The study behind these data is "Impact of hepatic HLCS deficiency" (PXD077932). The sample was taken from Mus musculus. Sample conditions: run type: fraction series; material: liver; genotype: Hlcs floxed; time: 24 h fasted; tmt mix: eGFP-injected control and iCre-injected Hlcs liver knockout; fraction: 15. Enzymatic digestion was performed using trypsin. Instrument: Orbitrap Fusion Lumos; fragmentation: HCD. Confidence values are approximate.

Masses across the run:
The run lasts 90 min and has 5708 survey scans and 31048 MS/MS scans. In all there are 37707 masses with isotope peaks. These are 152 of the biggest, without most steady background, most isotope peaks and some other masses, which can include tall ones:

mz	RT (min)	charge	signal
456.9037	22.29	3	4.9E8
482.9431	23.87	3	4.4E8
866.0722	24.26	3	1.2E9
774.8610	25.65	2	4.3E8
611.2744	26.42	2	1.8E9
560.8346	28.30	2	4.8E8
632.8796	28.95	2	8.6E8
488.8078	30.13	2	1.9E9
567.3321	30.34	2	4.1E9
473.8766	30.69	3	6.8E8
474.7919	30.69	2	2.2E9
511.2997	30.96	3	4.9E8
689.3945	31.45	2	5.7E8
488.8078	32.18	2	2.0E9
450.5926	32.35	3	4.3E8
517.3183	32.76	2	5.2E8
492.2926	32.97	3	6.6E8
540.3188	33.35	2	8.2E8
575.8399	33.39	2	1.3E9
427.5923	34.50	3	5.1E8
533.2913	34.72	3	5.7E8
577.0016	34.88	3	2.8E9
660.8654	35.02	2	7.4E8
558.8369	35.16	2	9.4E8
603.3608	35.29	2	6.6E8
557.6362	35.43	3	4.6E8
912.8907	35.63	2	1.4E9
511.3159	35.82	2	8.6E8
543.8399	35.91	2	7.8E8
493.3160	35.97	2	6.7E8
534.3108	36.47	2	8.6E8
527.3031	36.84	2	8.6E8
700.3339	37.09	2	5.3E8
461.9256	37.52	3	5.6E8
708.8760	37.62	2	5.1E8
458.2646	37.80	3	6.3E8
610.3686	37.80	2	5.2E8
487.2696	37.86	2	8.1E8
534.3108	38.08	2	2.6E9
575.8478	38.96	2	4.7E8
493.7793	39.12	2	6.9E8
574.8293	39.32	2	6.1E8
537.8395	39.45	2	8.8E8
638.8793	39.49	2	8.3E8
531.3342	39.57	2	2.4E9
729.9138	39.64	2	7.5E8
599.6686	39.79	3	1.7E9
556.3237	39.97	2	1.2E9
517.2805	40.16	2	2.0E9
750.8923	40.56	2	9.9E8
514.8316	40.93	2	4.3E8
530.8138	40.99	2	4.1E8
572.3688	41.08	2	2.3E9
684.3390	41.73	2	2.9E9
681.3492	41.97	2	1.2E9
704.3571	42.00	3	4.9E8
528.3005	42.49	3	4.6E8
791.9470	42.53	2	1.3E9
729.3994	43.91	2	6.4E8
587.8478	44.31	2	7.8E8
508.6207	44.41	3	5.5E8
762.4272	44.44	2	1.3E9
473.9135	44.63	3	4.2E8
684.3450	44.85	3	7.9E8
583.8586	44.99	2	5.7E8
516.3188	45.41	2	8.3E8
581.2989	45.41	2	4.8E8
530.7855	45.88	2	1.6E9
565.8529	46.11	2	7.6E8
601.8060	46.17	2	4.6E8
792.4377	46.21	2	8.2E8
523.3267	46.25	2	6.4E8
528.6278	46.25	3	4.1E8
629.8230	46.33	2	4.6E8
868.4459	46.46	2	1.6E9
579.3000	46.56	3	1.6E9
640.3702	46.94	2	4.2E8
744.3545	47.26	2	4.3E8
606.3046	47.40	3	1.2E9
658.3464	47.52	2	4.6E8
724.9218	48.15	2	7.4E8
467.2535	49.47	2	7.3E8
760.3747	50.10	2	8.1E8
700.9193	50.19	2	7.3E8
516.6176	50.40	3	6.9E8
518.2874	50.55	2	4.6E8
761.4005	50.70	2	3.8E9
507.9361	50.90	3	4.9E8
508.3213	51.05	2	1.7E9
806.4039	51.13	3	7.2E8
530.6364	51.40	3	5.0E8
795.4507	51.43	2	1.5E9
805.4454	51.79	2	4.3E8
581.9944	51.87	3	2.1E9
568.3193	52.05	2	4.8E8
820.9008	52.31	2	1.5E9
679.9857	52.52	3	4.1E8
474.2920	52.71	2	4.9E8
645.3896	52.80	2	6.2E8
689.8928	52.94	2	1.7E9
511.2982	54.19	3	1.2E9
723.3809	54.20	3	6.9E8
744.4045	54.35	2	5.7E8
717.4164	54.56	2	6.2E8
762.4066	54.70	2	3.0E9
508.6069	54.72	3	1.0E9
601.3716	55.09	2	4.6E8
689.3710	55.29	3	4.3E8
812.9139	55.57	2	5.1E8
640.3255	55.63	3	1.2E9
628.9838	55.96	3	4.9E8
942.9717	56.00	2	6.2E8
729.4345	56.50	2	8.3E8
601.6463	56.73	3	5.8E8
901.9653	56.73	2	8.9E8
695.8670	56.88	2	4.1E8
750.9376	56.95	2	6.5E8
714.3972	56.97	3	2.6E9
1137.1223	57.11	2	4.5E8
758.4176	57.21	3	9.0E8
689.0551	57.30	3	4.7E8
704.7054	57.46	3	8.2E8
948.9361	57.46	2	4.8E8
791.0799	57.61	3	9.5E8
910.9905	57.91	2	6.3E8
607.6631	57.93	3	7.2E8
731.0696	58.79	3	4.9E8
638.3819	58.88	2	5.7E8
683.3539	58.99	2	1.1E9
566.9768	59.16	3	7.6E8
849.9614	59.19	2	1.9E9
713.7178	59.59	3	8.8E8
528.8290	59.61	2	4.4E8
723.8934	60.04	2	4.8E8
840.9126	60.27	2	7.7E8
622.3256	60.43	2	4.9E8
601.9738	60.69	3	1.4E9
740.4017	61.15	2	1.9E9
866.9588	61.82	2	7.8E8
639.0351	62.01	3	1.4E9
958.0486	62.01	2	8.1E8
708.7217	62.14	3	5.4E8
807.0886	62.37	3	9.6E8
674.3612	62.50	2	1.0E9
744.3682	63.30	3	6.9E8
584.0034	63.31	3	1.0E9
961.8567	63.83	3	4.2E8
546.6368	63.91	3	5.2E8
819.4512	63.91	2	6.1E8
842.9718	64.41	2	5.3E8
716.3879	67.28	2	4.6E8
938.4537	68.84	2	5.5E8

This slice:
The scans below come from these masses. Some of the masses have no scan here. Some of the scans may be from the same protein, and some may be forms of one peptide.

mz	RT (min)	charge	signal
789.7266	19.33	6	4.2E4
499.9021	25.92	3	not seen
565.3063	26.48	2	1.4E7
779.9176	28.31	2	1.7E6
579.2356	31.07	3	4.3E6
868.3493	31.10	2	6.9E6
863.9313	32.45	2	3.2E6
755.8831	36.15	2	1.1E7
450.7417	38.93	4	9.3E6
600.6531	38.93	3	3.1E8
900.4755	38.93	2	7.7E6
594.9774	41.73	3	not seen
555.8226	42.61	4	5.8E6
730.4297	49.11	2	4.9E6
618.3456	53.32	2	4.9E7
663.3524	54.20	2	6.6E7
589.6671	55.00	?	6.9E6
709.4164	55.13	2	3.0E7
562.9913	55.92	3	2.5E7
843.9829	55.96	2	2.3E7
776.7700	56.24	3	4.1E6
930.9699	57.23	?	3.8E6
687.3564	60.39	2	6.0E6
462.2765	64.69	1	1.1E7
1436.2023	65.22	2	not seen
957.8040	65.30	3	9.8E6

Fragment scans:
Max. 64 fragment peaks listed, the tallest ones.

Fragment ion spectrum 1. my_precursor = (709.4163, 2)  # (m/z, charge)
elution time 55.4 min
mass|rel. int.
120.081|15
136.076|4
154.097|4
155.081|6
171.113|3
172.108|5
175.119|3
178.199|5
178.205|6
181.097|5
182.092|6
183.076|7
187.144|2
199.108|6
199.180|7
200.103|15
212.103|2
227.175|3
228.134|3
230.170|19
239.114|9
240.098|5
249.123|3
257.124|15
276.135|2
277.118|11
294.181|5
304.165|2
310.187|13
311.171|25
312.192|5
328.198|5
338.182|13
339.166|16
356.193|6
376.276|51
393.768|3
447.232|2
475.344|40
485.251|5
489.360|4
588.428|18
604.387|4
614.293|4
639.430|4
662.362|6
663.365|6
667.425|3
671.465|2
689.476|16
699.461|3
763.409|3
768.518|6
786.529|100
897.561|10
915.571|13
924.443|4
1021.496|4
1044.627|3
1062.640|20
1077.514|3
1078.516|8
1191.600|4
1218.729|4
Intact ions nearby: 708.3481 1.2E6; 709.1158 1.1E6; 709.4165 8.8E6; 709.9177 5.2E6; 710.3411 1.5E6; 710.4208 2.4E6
Sequence: QAGVFEPTIVK[TMT6plex]
Reliability: firm
From: T-complex protein 1 subunit alpha (Tcp1, P11983)
Interpreted peaks:
376.276: y1
475.344: y2
588.428: y3
689.476: y4
786.529: y5
393.768: y5(2+)
915.571: y6
1062.640: y7
1218.729: y9
200.103: b2
257.124: b3
356.193: b4
671.465: y4-18
768.518: y5-18
897.561: y6-18
1044.627: y7-18
182.092: b2-18
183.076: b2-17
239.114: b3-18
240.098: b3-17
338.182: b4-18
339.166: b4-17
485.251: b5-18
614.293: b6-18
172.108: a2
328.198: a4
171.113: internal PT-28
181.097: internal PT-18
199.108: internal PT
228.134: internal AGV
249.123: internal FE-28
277.118: internal FE
294.181: internal PTI-18
304.165: internal GVF
312.192: internal PTI
120.081: imm. F
230.170: tag ion

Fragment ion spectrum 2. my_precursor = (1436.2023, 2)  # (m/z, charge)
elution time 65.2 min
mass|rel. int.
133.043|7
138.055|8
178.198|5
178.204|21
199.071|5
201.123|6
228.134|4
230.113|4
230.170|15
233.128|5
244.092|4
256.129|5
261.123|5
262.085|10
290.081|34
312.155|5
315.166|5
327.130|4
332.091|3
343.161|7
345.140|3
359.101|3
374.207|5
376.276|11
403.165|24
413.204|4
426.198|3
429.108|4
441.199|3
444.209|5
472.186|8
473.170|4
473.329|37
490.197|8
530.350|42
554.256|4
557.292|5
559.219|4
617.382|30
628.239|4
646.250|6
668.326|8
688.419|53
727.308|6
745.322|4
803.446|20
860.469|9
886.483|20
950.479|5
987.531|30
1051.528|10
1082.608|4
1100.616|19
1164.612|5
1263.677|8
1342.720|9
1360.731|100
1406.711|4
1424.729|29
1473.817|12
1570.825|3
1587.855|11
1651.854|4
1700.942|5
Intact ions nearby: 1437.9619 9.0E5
Sequence: C[Carbamidomethyl]ELSSSVQTDINLPYLTM[Oxidation]DASGPK[TMT6plex]
Reliability: firm
From: Stress-70 protein, mitochondrial (Hspa9, P38647)
Interpreted peaks:
376.276: y1
473.329: y2
530.350: y3
617.382: y4
688.419: y5
803.446: y6
950.479: y7
1051.528: y8
1164.612: y9
1424.729: y11
1651.854: y13
290.081: b2
403.165: b3
490.197: b4
886.483: y7-64
987.531: y8-64
1100.616: y9-64
1263.677: y10-64
1360.731: y11-64
1406.711: y11-18
1473.817: y12-64
1587.855: y13-64
1700.942: y14-64
472.186: b4-18
559.219: b5-18
646.250: b6-18
745.322: b7-18
133.043: a1
262.085: a2
201.123: internal LS
228.134: internal VQ
230.113: internal QT
233.128: internal PY-28
261.123: internal PY
315.166: internal SVQ
327.130: internal QTD-18
343.161: internal DIN
345.140: internal QTD
374.207: internal LPY
444.209: internal VQTD
230.170: tag ion

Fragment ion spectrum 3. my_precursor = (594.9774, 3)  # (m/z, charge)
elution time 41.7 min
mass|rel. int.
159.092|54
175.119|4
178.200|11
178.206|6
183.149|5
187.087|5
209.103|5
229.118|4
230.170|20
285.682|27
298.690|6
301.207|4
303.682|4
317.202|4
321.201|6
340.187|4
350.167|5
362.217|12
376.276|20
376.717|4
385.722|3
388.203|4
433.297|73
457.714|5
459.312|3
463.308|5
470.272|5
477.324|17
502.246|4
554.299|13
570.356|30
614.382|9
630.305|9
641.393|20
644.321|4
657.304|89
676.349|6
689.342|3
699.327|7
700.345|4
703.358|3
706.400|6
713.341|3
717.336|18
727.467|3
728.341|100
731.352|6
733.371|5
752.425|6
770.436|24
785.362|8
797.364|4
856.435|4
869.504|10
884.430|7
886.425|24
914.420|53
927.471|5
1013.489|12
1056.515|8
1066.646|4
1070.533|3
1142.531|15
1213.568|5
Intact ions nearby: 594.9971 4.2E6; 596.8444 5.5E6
Sequence: [TMT6plex]-ASN[Ammonia-loss]GDAWVEAHGK[TMT6plex]
Reliability: fair
From: Stress-70 protein, mitochondrial (Hspa9, P38647), if the peptide is right
Interpreted peaks:
376.276: y1
433.297: y2
570.356: y3
285.682: y3(2+)
641.393: y4
321.201: y4(2+)
770.436: y5
385.722: y5(2+)
869.504: y6
301.207: b1
657.304: b5
728.341: b6
914.420: b7
1013.489: b8
1142.531: b9
1213.568: b10
752.425: y5-18
376.717: y5-18(2+)
689.342: y11-18(2+)
700.345: a6
886.425: a7
209.103: internal AH
229.118: internal VE
159.092: imm. W
230.170: tag ion

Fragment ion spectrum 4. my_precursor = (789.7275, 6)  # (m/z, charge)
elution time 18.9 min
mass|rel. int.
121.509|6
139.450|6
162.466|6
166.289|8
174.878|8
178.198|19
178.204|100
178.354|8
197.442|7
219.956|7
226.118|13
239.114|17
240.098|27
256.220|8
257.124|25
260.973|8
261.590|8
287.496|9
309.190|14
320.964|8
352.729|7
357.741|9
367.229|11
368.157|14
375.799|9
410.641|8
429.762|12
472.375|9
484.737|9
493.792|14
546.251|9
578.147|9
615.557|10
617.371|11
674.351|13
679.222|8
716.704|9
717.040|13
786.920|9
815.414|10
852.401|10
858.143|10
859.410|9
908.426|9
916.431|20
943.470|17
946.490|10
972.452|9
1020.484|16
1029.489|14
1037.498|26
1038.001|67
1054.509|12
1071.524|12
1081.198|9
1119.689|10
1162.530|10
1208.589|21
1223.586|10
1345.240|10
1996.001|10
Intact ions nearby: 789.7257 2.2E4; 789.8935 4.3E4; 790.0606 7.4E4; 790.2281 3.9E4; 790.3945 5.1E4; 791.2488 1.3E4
Sequence: [TMT6plex]-HHLLQQQQQQQHQQQQQQQPQQQQQQHQQQQQQQR
Reliability: good
From: TBC1 domain family member 5 (Tbc1d5, Q80XQ2)
Interpreted peaks:
815.414: y6
943.470: y7
1071.524: y8
1208.589: y9
1037.498: y16(2+)
367.229: b1
617.371: b3
309.190: b3(2+)
429.762: b5(2+)
493.792: b6(2+)
946.490: b13(2+)
716.704: b15(3+)
1054.509: y8-17
852.401: y13-17(2+)
916.431: y14-17(2+)
717.040: b15(3+) isotope

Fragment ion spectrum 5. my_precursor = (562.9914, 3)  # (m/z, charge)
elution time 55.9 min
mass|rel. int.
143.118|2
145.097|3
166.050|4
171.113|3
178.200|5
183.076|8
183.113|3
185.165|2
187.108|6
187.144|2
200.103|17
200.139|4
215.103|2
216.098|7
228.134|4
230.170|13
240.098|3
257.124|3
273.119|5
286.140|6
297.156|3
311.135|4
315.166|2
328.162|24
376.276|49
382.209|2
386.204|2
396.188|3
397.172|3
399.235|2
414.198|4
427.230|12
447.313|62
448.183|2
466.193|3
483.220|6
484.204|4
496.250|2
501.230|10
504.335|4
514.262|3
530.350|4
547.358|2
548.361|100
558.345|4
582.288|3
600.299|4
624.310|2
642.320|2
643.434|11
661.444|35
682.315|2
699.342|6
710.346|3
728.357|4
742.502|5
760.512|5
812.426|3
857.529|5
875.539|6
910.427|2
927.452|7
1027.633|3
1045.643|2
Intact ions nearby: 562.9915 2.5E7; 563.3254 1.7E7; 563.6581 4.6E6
Sequence: AQQVSQGLDVLTAK[TMT6plex]
Reliability: firm
From: Vinculin (Vcl, Q64727)
Interpreted peaks:
376.276: y1
447.313: y2
548.361: y3
661.444: y4
760.512: y5
875.539: y6
1045.643: y8
200.103: b2
328.162: b3
427.230: b4
514.262: b5
642.320: b6
699.342: b7
812.426: b8
927.452: b9
530.350: y3-18
643.434: y4-18
742.502: y5-18
857.529: y6-18
1027.633: y8-18
183.076: b2-17
311.135: b3-17
496.250: b5-18
624.310: b6-18
682.315: b7-17
910.427: b9-17
399.235: a4
143.118: internal GL-28
171.113: internal GL
187.108: internal VS
200.139: internal QV-28
215.103: internal DV
216.098: internal SQ
228.134: internal QV
257.124: internal QQ
273.119: internal SQG
286.140: internal GLD
297.156: internal QVS-18
315.166: internal QVS
386.204: internal SQGL
414.198: internal QGLD
230.170: tag ion

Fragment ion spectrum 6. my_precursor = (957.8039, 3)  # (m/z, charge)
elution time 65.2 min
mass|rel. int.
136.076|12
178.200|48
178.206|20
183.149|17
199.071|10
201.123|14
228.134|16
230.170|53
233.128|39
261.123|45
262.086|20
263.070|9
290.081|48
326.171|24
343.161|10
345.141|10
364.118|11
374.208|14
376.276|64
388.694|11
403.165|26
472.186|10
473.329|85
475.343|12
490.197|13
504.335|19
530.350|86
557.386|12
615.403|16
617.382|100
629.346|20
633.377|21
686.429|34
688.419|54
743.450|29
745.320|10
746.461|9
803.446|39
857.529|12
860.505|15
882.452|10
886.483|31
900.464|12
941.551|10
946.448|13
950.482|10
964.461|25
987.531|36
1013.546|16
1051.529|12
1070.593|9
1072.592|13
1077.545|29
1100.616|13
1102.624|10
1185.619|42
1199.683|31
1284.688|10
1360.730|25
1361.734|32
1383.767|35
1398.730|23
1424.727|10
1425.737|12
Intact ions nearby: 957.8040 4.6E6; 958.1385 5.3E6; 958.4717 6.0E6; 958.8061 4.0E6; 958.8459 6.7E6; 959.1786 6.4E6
Same neutral mass as scan 2, at another charge and at about the same time. Recurring here: that scan's y2, y3, y4, y5, y6, y7, y8 and y11.
Sequence: C[Carbamidomethyl]ELSSSVQTDINLPYLTM[Oxidation]DASGPK[TMT6plex]
Reliability: firm
From: Stress-70 protein, mitochondrial (Hspa9, P38647)
Interpreted peaks:
376.276: y1
473.329: y2
530.350: y3
617.382: y4
688.419: y5
803.446: y6
950.482: y7
1051.529: y8
1424.727: y11
290.081: b2
403.165: b3
490.197: b4
886.483: y7-64
987.531: y8-64
1100.616: y9-64
1360.730: y11-64
472.186: b4-18
745.320: b7-18
262.086: a2
343.161: internal DIN
345.141: internal QTD
364.118: internal TM[Oxidation]D
374.208: internal LPY
136.076: imm. Y
230.170: tag ion
1361.734: y11-64 isotope
1425.737: y11 isotope

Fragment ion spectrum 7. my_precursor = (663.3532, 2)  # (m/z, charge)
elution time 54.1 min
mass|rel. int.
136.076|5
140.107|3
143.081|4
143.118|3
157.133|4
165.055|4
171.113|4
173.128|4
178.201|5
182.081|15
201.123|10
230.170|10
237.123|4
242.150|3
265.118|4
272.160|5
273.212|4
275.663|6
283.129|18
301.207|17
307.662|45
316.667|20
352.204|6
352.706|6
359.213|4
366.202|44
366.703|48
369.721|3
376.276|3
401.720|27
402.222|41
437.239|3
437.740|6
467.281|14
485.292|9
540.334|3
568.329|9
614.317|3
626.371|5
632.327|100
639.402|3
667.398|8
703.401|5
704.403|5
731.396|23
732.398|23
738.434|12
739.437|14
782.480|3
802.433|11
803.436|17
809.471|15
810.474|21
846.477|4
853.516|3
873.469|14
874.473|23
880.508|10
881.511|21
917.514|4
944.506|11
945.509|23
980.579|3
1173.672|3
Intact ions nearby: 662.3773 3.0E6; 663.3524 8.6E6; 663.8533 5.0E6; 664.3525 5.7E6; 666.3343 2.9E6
Sequence: [TMT6plex]-APSM[Oxidation]VAAAVTY
Reliability: firm
From: ATP synthase F(0) complex subunit g, mitochondrial (Atp5mg, Q9CPQ8)
Interpreted peaks:
182.081: y1
283.129: y2
301.207: b1
485.292: b3
632.327: b4
731.396: b5
802.433: b6
873.469: b7
944.506: b8
265.118: y2-18
467.281: b3-18
568.329: b4-64
614.317: b4-18
667.398: b5-64
738.434: b6-64
809.471: b7-64
880.508: b8-64
273.212: a1
703.401: a5
242.150: internal VAA
272.160: internal AVT
136.076: imm. Y
230.170: tag ion

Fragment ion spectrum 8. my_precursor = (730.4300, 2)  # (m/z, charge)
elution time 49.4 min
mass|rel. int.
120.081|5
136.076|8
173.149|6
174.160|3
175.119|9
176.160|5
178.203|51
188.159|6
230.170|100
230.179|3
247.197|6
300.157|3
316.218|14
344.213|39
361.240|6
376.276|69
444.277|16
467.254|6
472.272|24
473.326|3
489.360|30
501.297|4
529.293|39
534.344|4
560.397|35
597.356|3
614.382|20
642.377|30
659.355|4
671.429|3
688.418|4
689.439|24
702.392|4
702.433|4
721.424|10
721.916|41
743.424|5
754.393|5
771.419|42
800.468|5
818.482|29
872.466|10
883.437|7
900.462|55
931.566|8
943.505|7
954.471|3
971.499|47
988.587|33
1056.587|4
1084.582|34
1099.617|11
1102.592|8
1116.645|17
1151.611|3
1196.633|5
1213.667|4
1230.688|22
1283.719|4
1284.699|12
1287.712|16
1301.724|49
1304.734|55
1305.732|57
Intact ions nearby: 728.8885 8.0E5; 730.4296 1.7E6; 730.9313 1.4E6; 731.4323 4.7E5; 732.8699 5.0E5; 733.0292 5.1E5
Sequence: [TMT6plex]-NQGIEEALK[TMT6plex]
Reliability: firm
From: Vinculin (Vcl, Q64727)
Interpreted peaks:
376.276: y1
489.360: y2
560.397: y3
689.439: y4
818.482: y5
931.566: y6
988.587: y7
1116.645: y8
344.213: b1
472.272: b2
529.293: b3
642.377: b4
771.419: b5
900.462: b6
971.499: b7
1084.582: b8
671.429: y4-18
800.468: y5-18
1099.617: y8-17
754.393: b5-17
883.437: b6-17
954.471: b7-17
316.218: a1
444.277: a2
501.297: a3
614.382: a4
743.424: a5
872.466: a6
943.505: a7
1056.587: a8
721.424: parent-18(2+)
721.916: parent-17(2+)
300.157: internal GIE
230.170: tag ion

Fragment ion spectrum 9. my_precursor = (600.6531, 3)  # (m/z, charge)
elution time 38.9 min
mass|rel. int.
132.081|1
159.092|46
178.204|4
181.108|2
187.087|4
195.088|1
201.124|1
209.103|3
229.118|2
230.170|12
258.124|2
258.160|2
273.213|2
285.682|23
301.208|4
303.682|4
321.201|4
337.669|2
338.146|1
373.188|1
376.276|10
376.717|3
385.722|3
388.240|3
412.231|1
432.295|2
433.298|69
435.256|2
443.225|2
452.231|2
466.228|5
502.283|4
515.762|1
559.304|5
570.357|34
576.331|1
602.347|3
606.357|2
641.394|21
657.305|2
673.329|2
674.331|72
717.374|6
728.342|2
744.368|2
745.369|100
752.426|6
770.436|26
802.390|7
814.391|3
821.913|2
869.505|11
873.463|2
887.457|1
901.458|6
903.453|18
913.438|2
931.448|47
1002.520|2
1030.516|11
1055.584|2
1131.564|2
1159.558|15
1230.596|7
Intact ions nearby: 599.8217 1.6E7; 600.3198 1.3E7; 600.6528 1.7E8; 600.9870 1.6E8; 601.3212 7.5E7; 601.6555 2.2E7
Sequence: [TMT6plex]-ASNGDAWVEAHGK[TMT6plex]
Reliability: firm
From: Stress-70 protein, mitochondrial (Hspa9, P38647)
Interpreted peaks:
376.276: y1
433.298: y2
570.357: y3
285.682: y3(2+)
641.394: y4
321.201: y4(2+)
770.436: y5
385.722: y5(2+)
869.505: y6
435.256: y6(2+)
1055.584: y7
301.208: b1
388.240: b2
502.283: b3
559.304: b4
674.331: b5
745.369: b6
931.448: b7
1030.516: b8
1159.558: b9
1230.596: b10
752.426: y5-18
376.717: y5-18(2+)
657.305: b5-17
728.342: b6-17
913.438: b7-18
273.213: a1
717.374: a6
903.453: a7
1002.520: a8
1131.564: a9
181.108: internal AH-28
195.088: internal HG
201.124: internal VE-28
209.103: internal AH
229.118: internal VE
258.124: internal AW
338.146: internal EAH
159.092: imm. W
230.170: tag ion

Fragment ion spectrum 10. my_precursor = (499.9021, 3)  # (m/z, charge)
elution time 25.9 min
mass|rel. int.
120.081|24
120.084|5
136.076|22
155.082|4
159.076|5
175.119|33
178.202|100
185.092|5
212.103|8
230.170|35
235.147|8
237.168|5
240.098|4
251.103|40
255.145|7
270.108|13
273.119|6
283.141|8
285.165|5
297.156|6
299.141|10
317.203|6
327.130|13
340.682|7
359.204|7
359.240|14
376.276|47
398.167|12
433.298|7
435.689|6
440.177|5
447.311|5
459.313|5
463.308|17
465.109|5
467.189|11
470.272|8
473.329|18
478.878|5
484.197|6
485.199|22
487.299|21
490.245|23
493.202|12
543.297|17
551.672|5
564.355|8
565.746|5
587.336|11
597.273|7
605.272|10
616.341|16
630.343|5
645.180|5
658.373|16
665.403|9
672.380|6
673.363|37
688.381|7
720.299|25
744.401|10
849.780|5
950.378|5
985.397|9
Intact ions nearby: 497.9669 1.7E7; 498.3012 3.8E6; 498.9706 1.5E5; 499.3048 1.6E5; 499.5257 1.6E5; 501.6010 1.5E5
Sequence: DPNASPGDAGEQAIR
Reliability: firm
From: Vinculin (Vcl, Q64727)
Interpreted peaks:
175.119: y1
359.240: y3
487.299: y4
616.341: y5
673.363: y6
744.401: y7
327.130: b3
398.167: b4
485.199: b5
470.272: y4-17
467.189: b5-18
185.092: a2
270.108: internal PGD
273.119: internal NAS
283.141: internal PNA

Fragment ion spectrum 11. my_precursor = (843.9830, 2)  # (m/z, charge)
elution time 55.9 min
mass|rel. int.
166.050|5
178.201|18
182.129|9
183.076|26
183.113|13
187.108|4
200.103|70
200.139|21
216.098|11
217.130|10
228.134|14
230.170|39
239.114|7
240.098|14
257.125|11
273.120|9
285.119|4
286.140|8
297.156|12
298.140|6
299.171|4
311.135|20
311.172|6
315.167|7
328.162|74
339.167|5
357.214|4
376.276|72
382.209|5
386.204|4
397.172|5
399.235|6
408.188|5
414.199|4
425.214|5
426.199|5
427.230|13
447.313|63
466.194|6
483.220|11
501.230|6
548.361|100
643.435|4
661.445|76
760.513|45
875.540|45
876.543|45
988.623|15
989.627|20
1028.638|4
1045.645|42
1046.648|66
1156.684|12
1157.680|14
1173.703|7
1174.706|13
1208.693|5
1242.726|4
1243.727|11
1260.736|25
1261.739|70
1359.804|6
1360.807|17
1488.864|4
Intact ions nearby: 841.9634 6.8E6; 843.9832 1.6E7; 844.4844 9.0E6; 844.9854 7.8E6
The same neutral mass as scan 5, at another charge and at about the same time. Shared peaks include that scan's b4, y1, y2, y3, y4, y5, y6 and y8.
Sequence: AQQVSQGLDVLTAK[TMT6plex]
Reliability: firm
From: Vinculin (Vcl, Q64727)
Interpreted peaks:
376.276: y1
447.313: y2
548.361: y3
661.445: y4
760.513: y5
875.540: y6
988.623: y7
1045.645: y8
1173.703: y9
1260.736: y10
1359.804: y11
200.103: b2
328.162: b3
427.230: b4
643.435: y4-18
1156.684: y9-17
1242.726: y10-18
183.076: b2-17
311.135: b3-17
399.235: a4
187.108: internal VS
200.139: internal QV-28
216.098: internal SQ
228.134: internal QV
257.125: internal QQ
273.120: internal SQG
286.140: internal GLD
297.156: internal QVS-18
299.171: internal QGL
315.167: internal QVS
386.204: internal SQGL
414.199: internal QGLD
230.170: tag ion
876.543: y6 isotope
1157.680: y9-17 isotope

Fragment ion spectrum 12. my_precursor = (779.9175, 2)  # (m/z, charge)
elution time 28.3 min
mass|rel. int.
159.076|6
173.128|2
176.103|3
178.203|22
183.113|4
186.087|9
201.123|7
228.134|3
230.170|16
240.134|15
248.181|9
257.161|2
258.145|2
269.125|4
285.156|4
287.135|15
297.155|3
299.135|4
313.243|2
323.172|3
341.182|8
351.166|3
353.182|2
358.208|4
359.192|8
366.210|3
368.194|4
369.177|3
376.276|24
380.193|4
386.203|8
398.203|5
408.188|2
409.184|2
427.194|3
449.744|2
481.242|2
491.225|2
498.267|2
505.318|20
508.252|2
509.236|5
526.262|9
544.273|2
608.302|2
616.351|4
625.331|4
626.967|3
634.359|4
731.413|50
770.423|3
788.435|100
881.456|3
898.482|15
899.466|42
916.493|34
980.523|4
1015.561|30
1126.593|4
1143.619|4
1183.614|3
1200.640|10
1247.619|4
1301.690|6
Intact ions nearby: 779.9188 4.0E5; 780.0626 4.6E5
Sequence: GTVTGQVQGPEEK[TMT6plex]
Reliability: firm
From: Acylphosphatase-2 (Acyp2, P56375)
Interpreted peaks:
376.276: y1
505.318: y2
634.359: y3
731.413: y4
788.435: y5
916.493: y6
1015.561: y7
1143.619: y8
1200.640: y9
1301.690: y10
159.076: b2
258.145: b3
359.192: b4
544.273: b6
616.351: y3-18
770.423: y5-18
898.482: y6-18
899.466: y6-17
449.744: y6-18(2+)
1126.593: y8-17
1183.614: y9-17
240.134: b3-18
341.182: b4-18
398.203: b5-18
526.262: b6-18
625.331: b7-18
173.128: internal TV-28
183.113: internal TV-18
186.087: internal GQ
201.123: internal TV
228.134: internal QV
269.125: internal TGQ-18
285.156: internal GQV
287.135: internal TGQ
386.203: internal VTGQ
230.170: tag ion

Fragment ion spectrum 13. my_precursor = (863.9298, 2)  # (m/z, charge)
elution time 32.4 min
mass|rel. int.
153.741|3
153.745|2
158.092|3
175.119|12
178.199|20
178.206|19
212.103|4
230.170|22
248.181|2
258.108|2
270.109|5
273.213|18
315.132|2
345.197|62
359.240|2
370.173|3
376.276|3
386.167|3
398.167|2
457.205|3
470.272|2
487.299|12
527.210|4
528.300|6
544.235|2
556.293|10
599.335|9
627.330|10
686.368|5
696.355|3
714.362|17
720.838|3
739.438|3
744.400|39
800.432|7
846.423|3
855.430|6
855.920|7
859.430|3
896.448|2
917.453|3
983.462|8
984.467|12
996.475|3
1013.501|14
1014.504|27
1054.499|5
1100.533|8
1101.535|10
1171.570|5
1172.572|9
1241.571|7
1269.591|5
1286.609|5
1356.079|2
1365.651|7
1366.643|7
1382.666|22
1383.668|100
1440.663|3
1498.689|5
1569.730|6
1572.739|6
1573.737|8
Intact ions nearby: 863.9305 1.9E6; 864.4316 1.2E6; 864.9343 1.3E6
Relative to scan 10, this peptide measures about 229.16 Da heavier. Shared peaks include scan 10's y1, y3, y4 and y7. Moved by the same mass: that scan's b3 to 556.293, b4 to 627.330, b5 to 714.362.
Sequence: [TMT6plex]-DPNASPGDAGEQAIR
Reliability: firm
From: Vinculin (Vcl, Q64727)
Interpreted peaks:
175.119: y1
359.240: y3
487.299: y4
744.400: y7
859.430: y8
1013.501: y10
1100.533: y11
1171.570: y12
1382.666: y14
345.197: b1
556.293: b3
627.330: b4
714.362: b5
983.462: b8
1054.499: b9
158.092: y1-17
470.272: y4-17
996.475: y10-17
1365.651: y14-17
696.355: b5-18
528.300: a3
599.335: a4
686.368: a5
212.103: internal PN
258.108: internal EQ
270.109: internal PGD
315.132: internal GEQ
370.173: internal PNAS
386.167: internal AGEQ
398.167: internal PGDAG
527.210: internal PGDAGE
230.170: tag ion
1101.535: y11 isotope
1366.643: y14-17 isotope

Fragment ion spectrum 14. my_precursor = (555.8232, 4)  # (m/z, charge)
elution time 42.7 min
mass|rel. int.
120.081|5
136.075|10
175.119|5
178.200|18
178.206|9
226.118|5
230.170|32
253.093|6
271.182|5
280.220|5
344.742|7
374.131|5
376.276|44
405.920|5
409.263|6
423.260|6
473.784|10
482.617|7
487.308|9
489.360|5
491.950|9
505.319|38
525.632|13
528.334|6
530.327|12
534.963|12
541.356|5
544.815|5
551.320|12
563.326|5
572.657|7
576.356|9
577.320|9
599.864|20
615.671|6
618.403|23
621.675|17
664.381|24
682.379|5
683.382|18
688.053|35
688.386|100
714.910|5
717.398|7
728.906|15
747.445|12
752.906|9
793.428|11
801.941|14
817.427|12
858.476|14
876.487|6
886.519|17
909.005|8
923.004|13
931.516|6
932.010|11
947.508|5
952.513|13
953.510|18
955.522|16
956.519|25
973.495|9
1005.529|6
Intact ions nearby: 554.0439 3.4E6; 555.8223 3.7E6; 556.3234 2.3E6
Sequence: [TMT6plex]-K[TMT6plex]EETLREEELEK[TMT6plex]
Reliability: firm
From: Small ribosomal subunit protein mS25 (Mrps25, Q9D125)
Interpreted peaks:
376.276: y1
505.319: y2
618.403: y3
747.445: y4
876.487: y5
1005.529: y6
688.386: y9(2+)
752.906: y10(2+)
817.427: y11(2+)
423.260: b3(2+)
473.784: b4(2+)
530.327: b5(2+)
405.920: b6(3+)
491.950: b8(3+)
801.941: b9(2+)
534.963: b9(3+)
858.476: b10(2+)
572.657: b10(3+)
923.004: b11(2+)
615.671: b11(3+)
487.308: y2-18
599.864: b6-17(2+)
664.381: b7-17(2+)
728.906: b8-17(2+)
793.428: b9-17(2+)
551.320: parent-18(4+)
230.170: tag ion

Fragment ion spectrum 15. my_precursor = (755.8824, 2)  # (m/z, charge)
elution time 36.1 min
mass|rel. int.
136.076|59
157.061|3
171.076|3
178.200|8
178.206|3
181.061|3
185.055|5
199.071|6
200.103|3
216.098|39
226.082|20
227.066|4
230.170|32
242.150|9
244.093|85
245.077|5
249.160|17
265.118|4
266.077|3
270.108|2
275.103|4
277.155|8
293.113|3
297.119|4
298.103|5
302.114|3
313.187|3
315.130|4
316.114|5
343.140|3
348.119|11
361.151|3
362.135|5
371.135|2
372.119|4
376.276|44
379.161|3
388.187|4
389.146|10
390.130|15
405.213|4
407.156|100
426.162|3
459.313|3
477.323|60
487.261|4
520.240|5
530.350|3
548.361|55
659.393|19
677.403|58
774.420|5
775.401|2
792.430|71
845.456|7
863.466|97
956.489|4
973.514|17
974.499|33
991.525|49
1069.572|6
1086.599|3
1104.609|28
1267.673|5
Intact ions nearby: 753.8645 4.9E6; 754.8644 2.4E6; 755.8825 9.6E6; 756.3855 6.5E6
Sequence: NEYLQADEATK[TMT6plex]
Reliability: firm
From: E3 ubiquitin-protein ligase RNF14 (Rnf14, Q9JI90)
Interpreted peaks:
376.276: y1
477.323: y2
548.361: y3
677.403: y4
792.430: y5
863.466: y6
991.525: y7
1104.609: y8
1267.673: y9
244.093: b2
407.156: b3
520.240: b4
459.313: y2-18
530.350: y3-18
659.393: y4-18
774.420: y5-18
775.401: y5-17
845.456: y6-18
973.514: y7-18
974.499: y7-17
487.261: y7-18(2+)
1086.599: y8-18
226.082: b2-18
227.066: b2-17
389.146: b3-18
390.130: b3-17
216.098: a2
379.161: a3
200.103: internal QA
242.150: internal LQ
245.077: internal DE
249.160: internal YL-28
265.118: internal EY-28
275.103: internal EY-18
277.155: internal YL
293.113: internal EY
298.103: internal ADE-18
313.187: internal LQA
315.130: internal QAD
316.114: internal ADE
405.213: internal YLQ
136.076: imm. Y
230.170: tag ion

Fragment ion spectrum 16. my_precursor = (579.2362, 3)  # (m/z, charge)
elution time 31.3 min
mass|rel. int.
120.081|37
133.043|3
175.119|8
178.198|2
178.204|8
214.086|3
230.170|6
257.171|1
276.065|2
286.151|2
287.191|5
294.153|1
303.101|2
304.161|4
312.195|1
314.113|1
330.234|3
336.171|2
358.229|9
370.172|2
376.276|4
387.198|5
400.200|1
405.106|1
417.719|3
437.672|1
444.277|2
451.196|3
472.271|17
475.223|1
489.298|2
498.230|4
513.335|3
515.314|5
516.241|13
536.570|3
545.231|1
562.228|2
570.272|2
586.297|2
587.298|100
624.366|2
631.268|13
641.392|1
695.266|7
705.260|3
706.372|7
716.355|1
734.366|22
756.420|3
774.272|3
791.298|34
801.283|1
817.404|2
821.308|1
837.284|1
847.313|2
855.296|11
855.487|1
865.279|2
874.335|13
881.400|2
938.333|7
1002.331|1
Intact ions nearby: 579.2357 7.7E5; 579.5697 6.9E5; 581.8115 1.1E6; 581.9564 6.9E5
Sequence: [TMT6plex]-GANDFM[Oxidation]C[Carbamidomethyl]DEM[Oxidation]ER
Reliability: firm
From: T-complex protein 1 subunit alpha (Tcp1, P11983)
Interpreted peaks:
175.119: y1
304.161: y2
451.196: y3
695.266: y5
855.296: y6
1002.331: y7
287.191: b1
358.229: b2
472.271: b3
587.298: b4
734.366: b5
881.400: b6
286.151: y2-18
387.198: y3-64
516.241: y4-64
562.228: y4-18
631.268: y5-64
791.298: y6-64
837.284: y6-18
938.333: y7-64
570.272: b4-17
716.355: b5-18
817.404: b6-64
330.234: a2
444.277: a3
706.372: a5
276.065: internal C[Carbamidomethyl]D
405.106: internal C[Carbamidomethyl]DE
120.081: imm. F
133.043: imm. C(cam)
230.170: tag ion

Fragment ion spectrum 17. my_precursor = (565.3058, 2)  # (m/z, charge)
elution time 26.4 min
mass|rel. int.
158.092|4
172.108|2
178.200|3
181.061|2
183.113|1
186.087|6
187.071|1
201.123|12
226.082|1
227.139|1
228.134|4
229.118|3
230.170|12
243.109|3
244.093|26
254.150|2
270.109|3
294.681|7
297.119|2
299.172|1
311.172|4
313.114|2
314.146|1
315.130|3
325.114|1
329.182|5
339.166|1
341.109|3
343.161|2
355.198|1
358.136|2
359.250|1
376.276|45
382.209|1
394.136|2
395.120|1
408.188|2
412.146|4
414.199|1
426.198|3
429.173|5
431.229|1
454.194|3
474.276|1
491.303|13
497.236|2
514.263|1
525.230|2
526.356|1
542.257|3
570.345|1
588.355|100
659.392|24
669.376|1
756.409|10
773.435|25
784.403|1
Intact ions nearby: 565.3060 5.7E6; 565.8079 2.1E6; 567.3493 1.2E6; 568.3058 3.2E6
Sequence: GADINAPDK[TMT6plex]
Reliability: firm
From: Myotrophin (Mtpn, P62774)
Interpreted peaks:
376.276: y1
491.303: y2
588.355: y3
659.392: y4
773.435: y5
244.093: b3
542.257: b6
359.250: y1-17
474.276: y2-17
570.345: y3-18
756.409: y5-17
226.082: b3-18
339.166: b4-18
454.194: b5-17
525.230: b6-17
514.263: a6
158.092: internal NA-28
186.087: internal NA
187.071: internal AD
201.123: internal DI-28
228.134: internal IN
229.118: internal DI
299.172: internal INA
343.161: internal DIN
414.199: internal ADIN
230.170: tag ion

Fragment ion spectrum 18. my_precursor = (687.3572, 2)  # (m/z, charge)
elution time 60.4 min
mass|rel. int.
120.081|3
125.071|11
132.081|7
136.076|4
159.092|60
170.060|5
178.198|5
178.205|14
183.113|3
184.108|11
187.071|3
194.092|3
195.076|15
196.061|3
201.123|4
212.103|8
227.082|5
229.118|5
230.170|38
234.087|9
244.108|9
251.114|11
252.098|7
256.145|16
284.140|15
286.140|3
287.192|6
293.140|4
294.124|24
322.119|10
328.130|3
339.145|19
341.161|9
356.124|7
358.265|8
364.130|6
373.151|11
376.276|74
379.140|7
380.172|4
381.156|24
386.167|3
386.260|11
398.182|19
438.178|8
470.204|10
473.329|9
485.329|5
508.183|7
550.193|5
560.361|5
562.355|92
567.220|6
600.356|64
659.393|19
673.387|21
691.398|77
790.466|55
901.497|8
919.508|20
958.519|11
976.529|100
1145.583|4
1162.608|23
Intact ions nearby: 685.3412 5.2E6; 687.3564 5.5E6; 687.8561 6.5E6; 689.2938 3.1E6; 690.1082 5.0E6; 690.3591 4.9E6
Sequence: NPWGEVEWK[TMT6plex]
Reliability: firm
From: Calpain-1 catalytic subunit (Capn1, O35350)
Interpreted peaks:
376.276: y1
562.355: y2
691.398: y3
790.466: y4
919.508: y5
976.529: y6
1162.608: y7
212.103: b2
398.182: b3
358.265: y1-18
673.387: y3-18
901.497: y5-18
958.519: y6-18
1145.583: y7-17
194.092: b2-18
195.076: b2-17
380.172: b3-18
381.156: b3-17
438.178: b4-17
567.220: b5-17
184.108: a2
187.071: internal GE
201.123: internal EV-28
229.118: internal EV
244.108: internal WG
256.145: internal PW-28
284.140: internal PW
286.140: internal GEV
341.161: internal PWG
373.151: internal WGE
470.204: internal PWGE
159.092: imm. W
230.170: tag ion

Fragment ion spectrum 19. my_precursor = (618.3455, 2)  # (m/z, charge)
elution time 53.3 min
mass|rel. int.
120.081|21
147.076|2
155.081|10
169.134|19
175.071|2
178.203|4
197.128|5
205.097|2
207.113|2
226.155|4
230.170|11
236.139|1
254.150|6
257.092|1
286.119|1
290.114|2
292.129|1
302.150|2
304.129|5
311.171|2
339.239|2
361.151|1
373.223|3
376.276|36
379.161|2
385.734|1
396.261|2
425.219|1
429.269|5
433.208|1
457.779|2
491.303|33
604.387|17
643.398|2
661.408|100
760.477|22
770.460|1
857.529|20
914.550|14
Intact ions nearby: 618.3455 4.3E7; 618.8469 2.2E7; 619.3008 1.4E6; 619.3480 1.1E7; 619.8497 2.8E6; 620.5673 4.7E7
Sequence: SSFGPVGLDK[TMT6plex]
Reliability: firm
From: T-complex protein 1 subunit alpha (Tcp1, P11983)
Interpreted peaks:
376.276: y1
491.303: y2
604.387: y3
661.408: y4
760.477: y5
857.529: y6
429.269: y6(2+)
914.550: y7
457.779: y7(2+)
175.071: b2
379.161: b4
643.398: y4-18
304.129: b3-18
361.151: b4-18
147.076: a2
155.081: internal GP
169.134: internal PV-28
197.128: internal PV
205.097: internal FG
254.150: internal GPV
292.129: internal SFG
302.150: internal FGP
311.171: internal GPVG
120.081: imm. F
230.170: tag ion

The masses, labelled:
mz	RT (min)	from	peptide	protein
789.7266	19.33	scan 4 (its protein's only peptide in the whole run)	[TMT6plex]-HHLLQQQQQQQHQQQQQQQPQQQQQQHQQQQQQQR	Tbc1d5 (rests on one peptide)
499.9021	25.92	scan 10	DPNASPGDAGEQAIR	Vcl
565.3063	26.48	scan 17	GADINAPDK[TMT6plex]	Mtpn
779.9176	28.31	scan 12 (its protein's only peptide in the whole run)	GTVTGQVQGPEEK[TMT6plex]	Acyp2 (rests on one peptide)
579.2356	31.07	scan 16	[TMT6plex]-GANDFM[Oxidation]C[Carbamidomethyl]DEM[Oxidation]ER	Tcp1
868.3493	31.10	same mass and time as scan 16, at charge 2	[TMT6plex]-GANDFM[Oxidation]C[Carbamidomethyl]DEM[Oxidation]ER	Tcp1
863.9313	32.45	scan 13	[TMT6plex]-DPNASPGDAGEQAIR	Vcl
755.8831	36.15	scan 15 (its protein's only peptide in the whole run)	NEYLQADEATK[TMT6plex]	Rnf14 (rests on one peptide)
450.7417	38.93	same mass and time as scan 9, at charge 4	[TMT6plex]-ASNGDAWVEAHGK[TMT6plex]	Hspa9
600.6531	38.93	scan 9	[TMT6plex]-ASNGDAWVEAHGK[TMT6plex]	Hspa9
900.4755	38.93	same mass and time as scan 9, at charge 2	[TMT6plex]-ASNGDAWVEAHGK[TMT6plex]	Hspa9
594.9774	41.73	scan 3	[TMT6plex]-ASN[Ammonia-loss]GDAWVEAHGK[TMT6plex] (uncertain)	Hspa9, if the peptide is right
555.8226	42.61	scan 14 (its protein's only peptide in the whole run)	[TMT6plex]-K[TMT6plex]EETLREEELEK[TMT6plex]	Mrps25 (rests on one peptide)
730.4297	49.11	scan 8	[TMT6plex]-NQGIEEALK[TMT6plex]	Vcl
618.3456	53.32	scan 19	SSFGPVGLDK[TMT6plex]	Tcp1
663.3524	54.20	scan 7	[TMT6plex]-APSM[Oxidation]VAAAVTY	Atp5mg
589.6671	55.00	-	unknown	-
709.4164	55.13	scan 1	QAGVFEPTIVK[TMT6plex]	Tcp1
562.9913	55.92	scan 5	AQQVSQGLDVLTAK[TMT6plex]	Vcl
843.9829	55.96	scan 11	AQQVSQGLDVLTAK[TMT6plex]	Vcl
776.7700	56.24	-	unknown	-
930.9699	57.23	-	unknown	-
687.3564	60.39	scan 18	NPWGEVEWK[TMT6plex]	Capn1
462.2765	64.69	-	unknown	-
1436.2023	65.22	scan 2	C[Carbamidomethyl]ELSSSVQTDINLPYLTM[Oxidation]DASGPK[TMT6plex]	Hspa9
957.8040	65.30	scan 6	C[Carbamidomethyl]ELSSSVQTDINLPYLTM[Oxidation]DASGPK[TMT6plex]	Hspa9

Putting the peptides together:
- Scans 1, 16 and 19: 3 peptides of T-complex protein 1 subunit alpha (Tcp1, P11983). These scans cover residues 34-43, 379-390 and 500-510 of its 556 residues.
- Scans 2, 6 and 9: 2 peptides of Stress-70 protein, mitochondrial (Hspa9, P38647). These scans cover residues 147-159 and 317-340 of its 679 residues. Scan 3 may belong here too.
- Scans 5, 8, 10, 11 and 13: 3 peptides of Vinculin (Vcl, Q64727). These scans cover residues 220-228, 286-300 and 353-366 of its 1066 residues.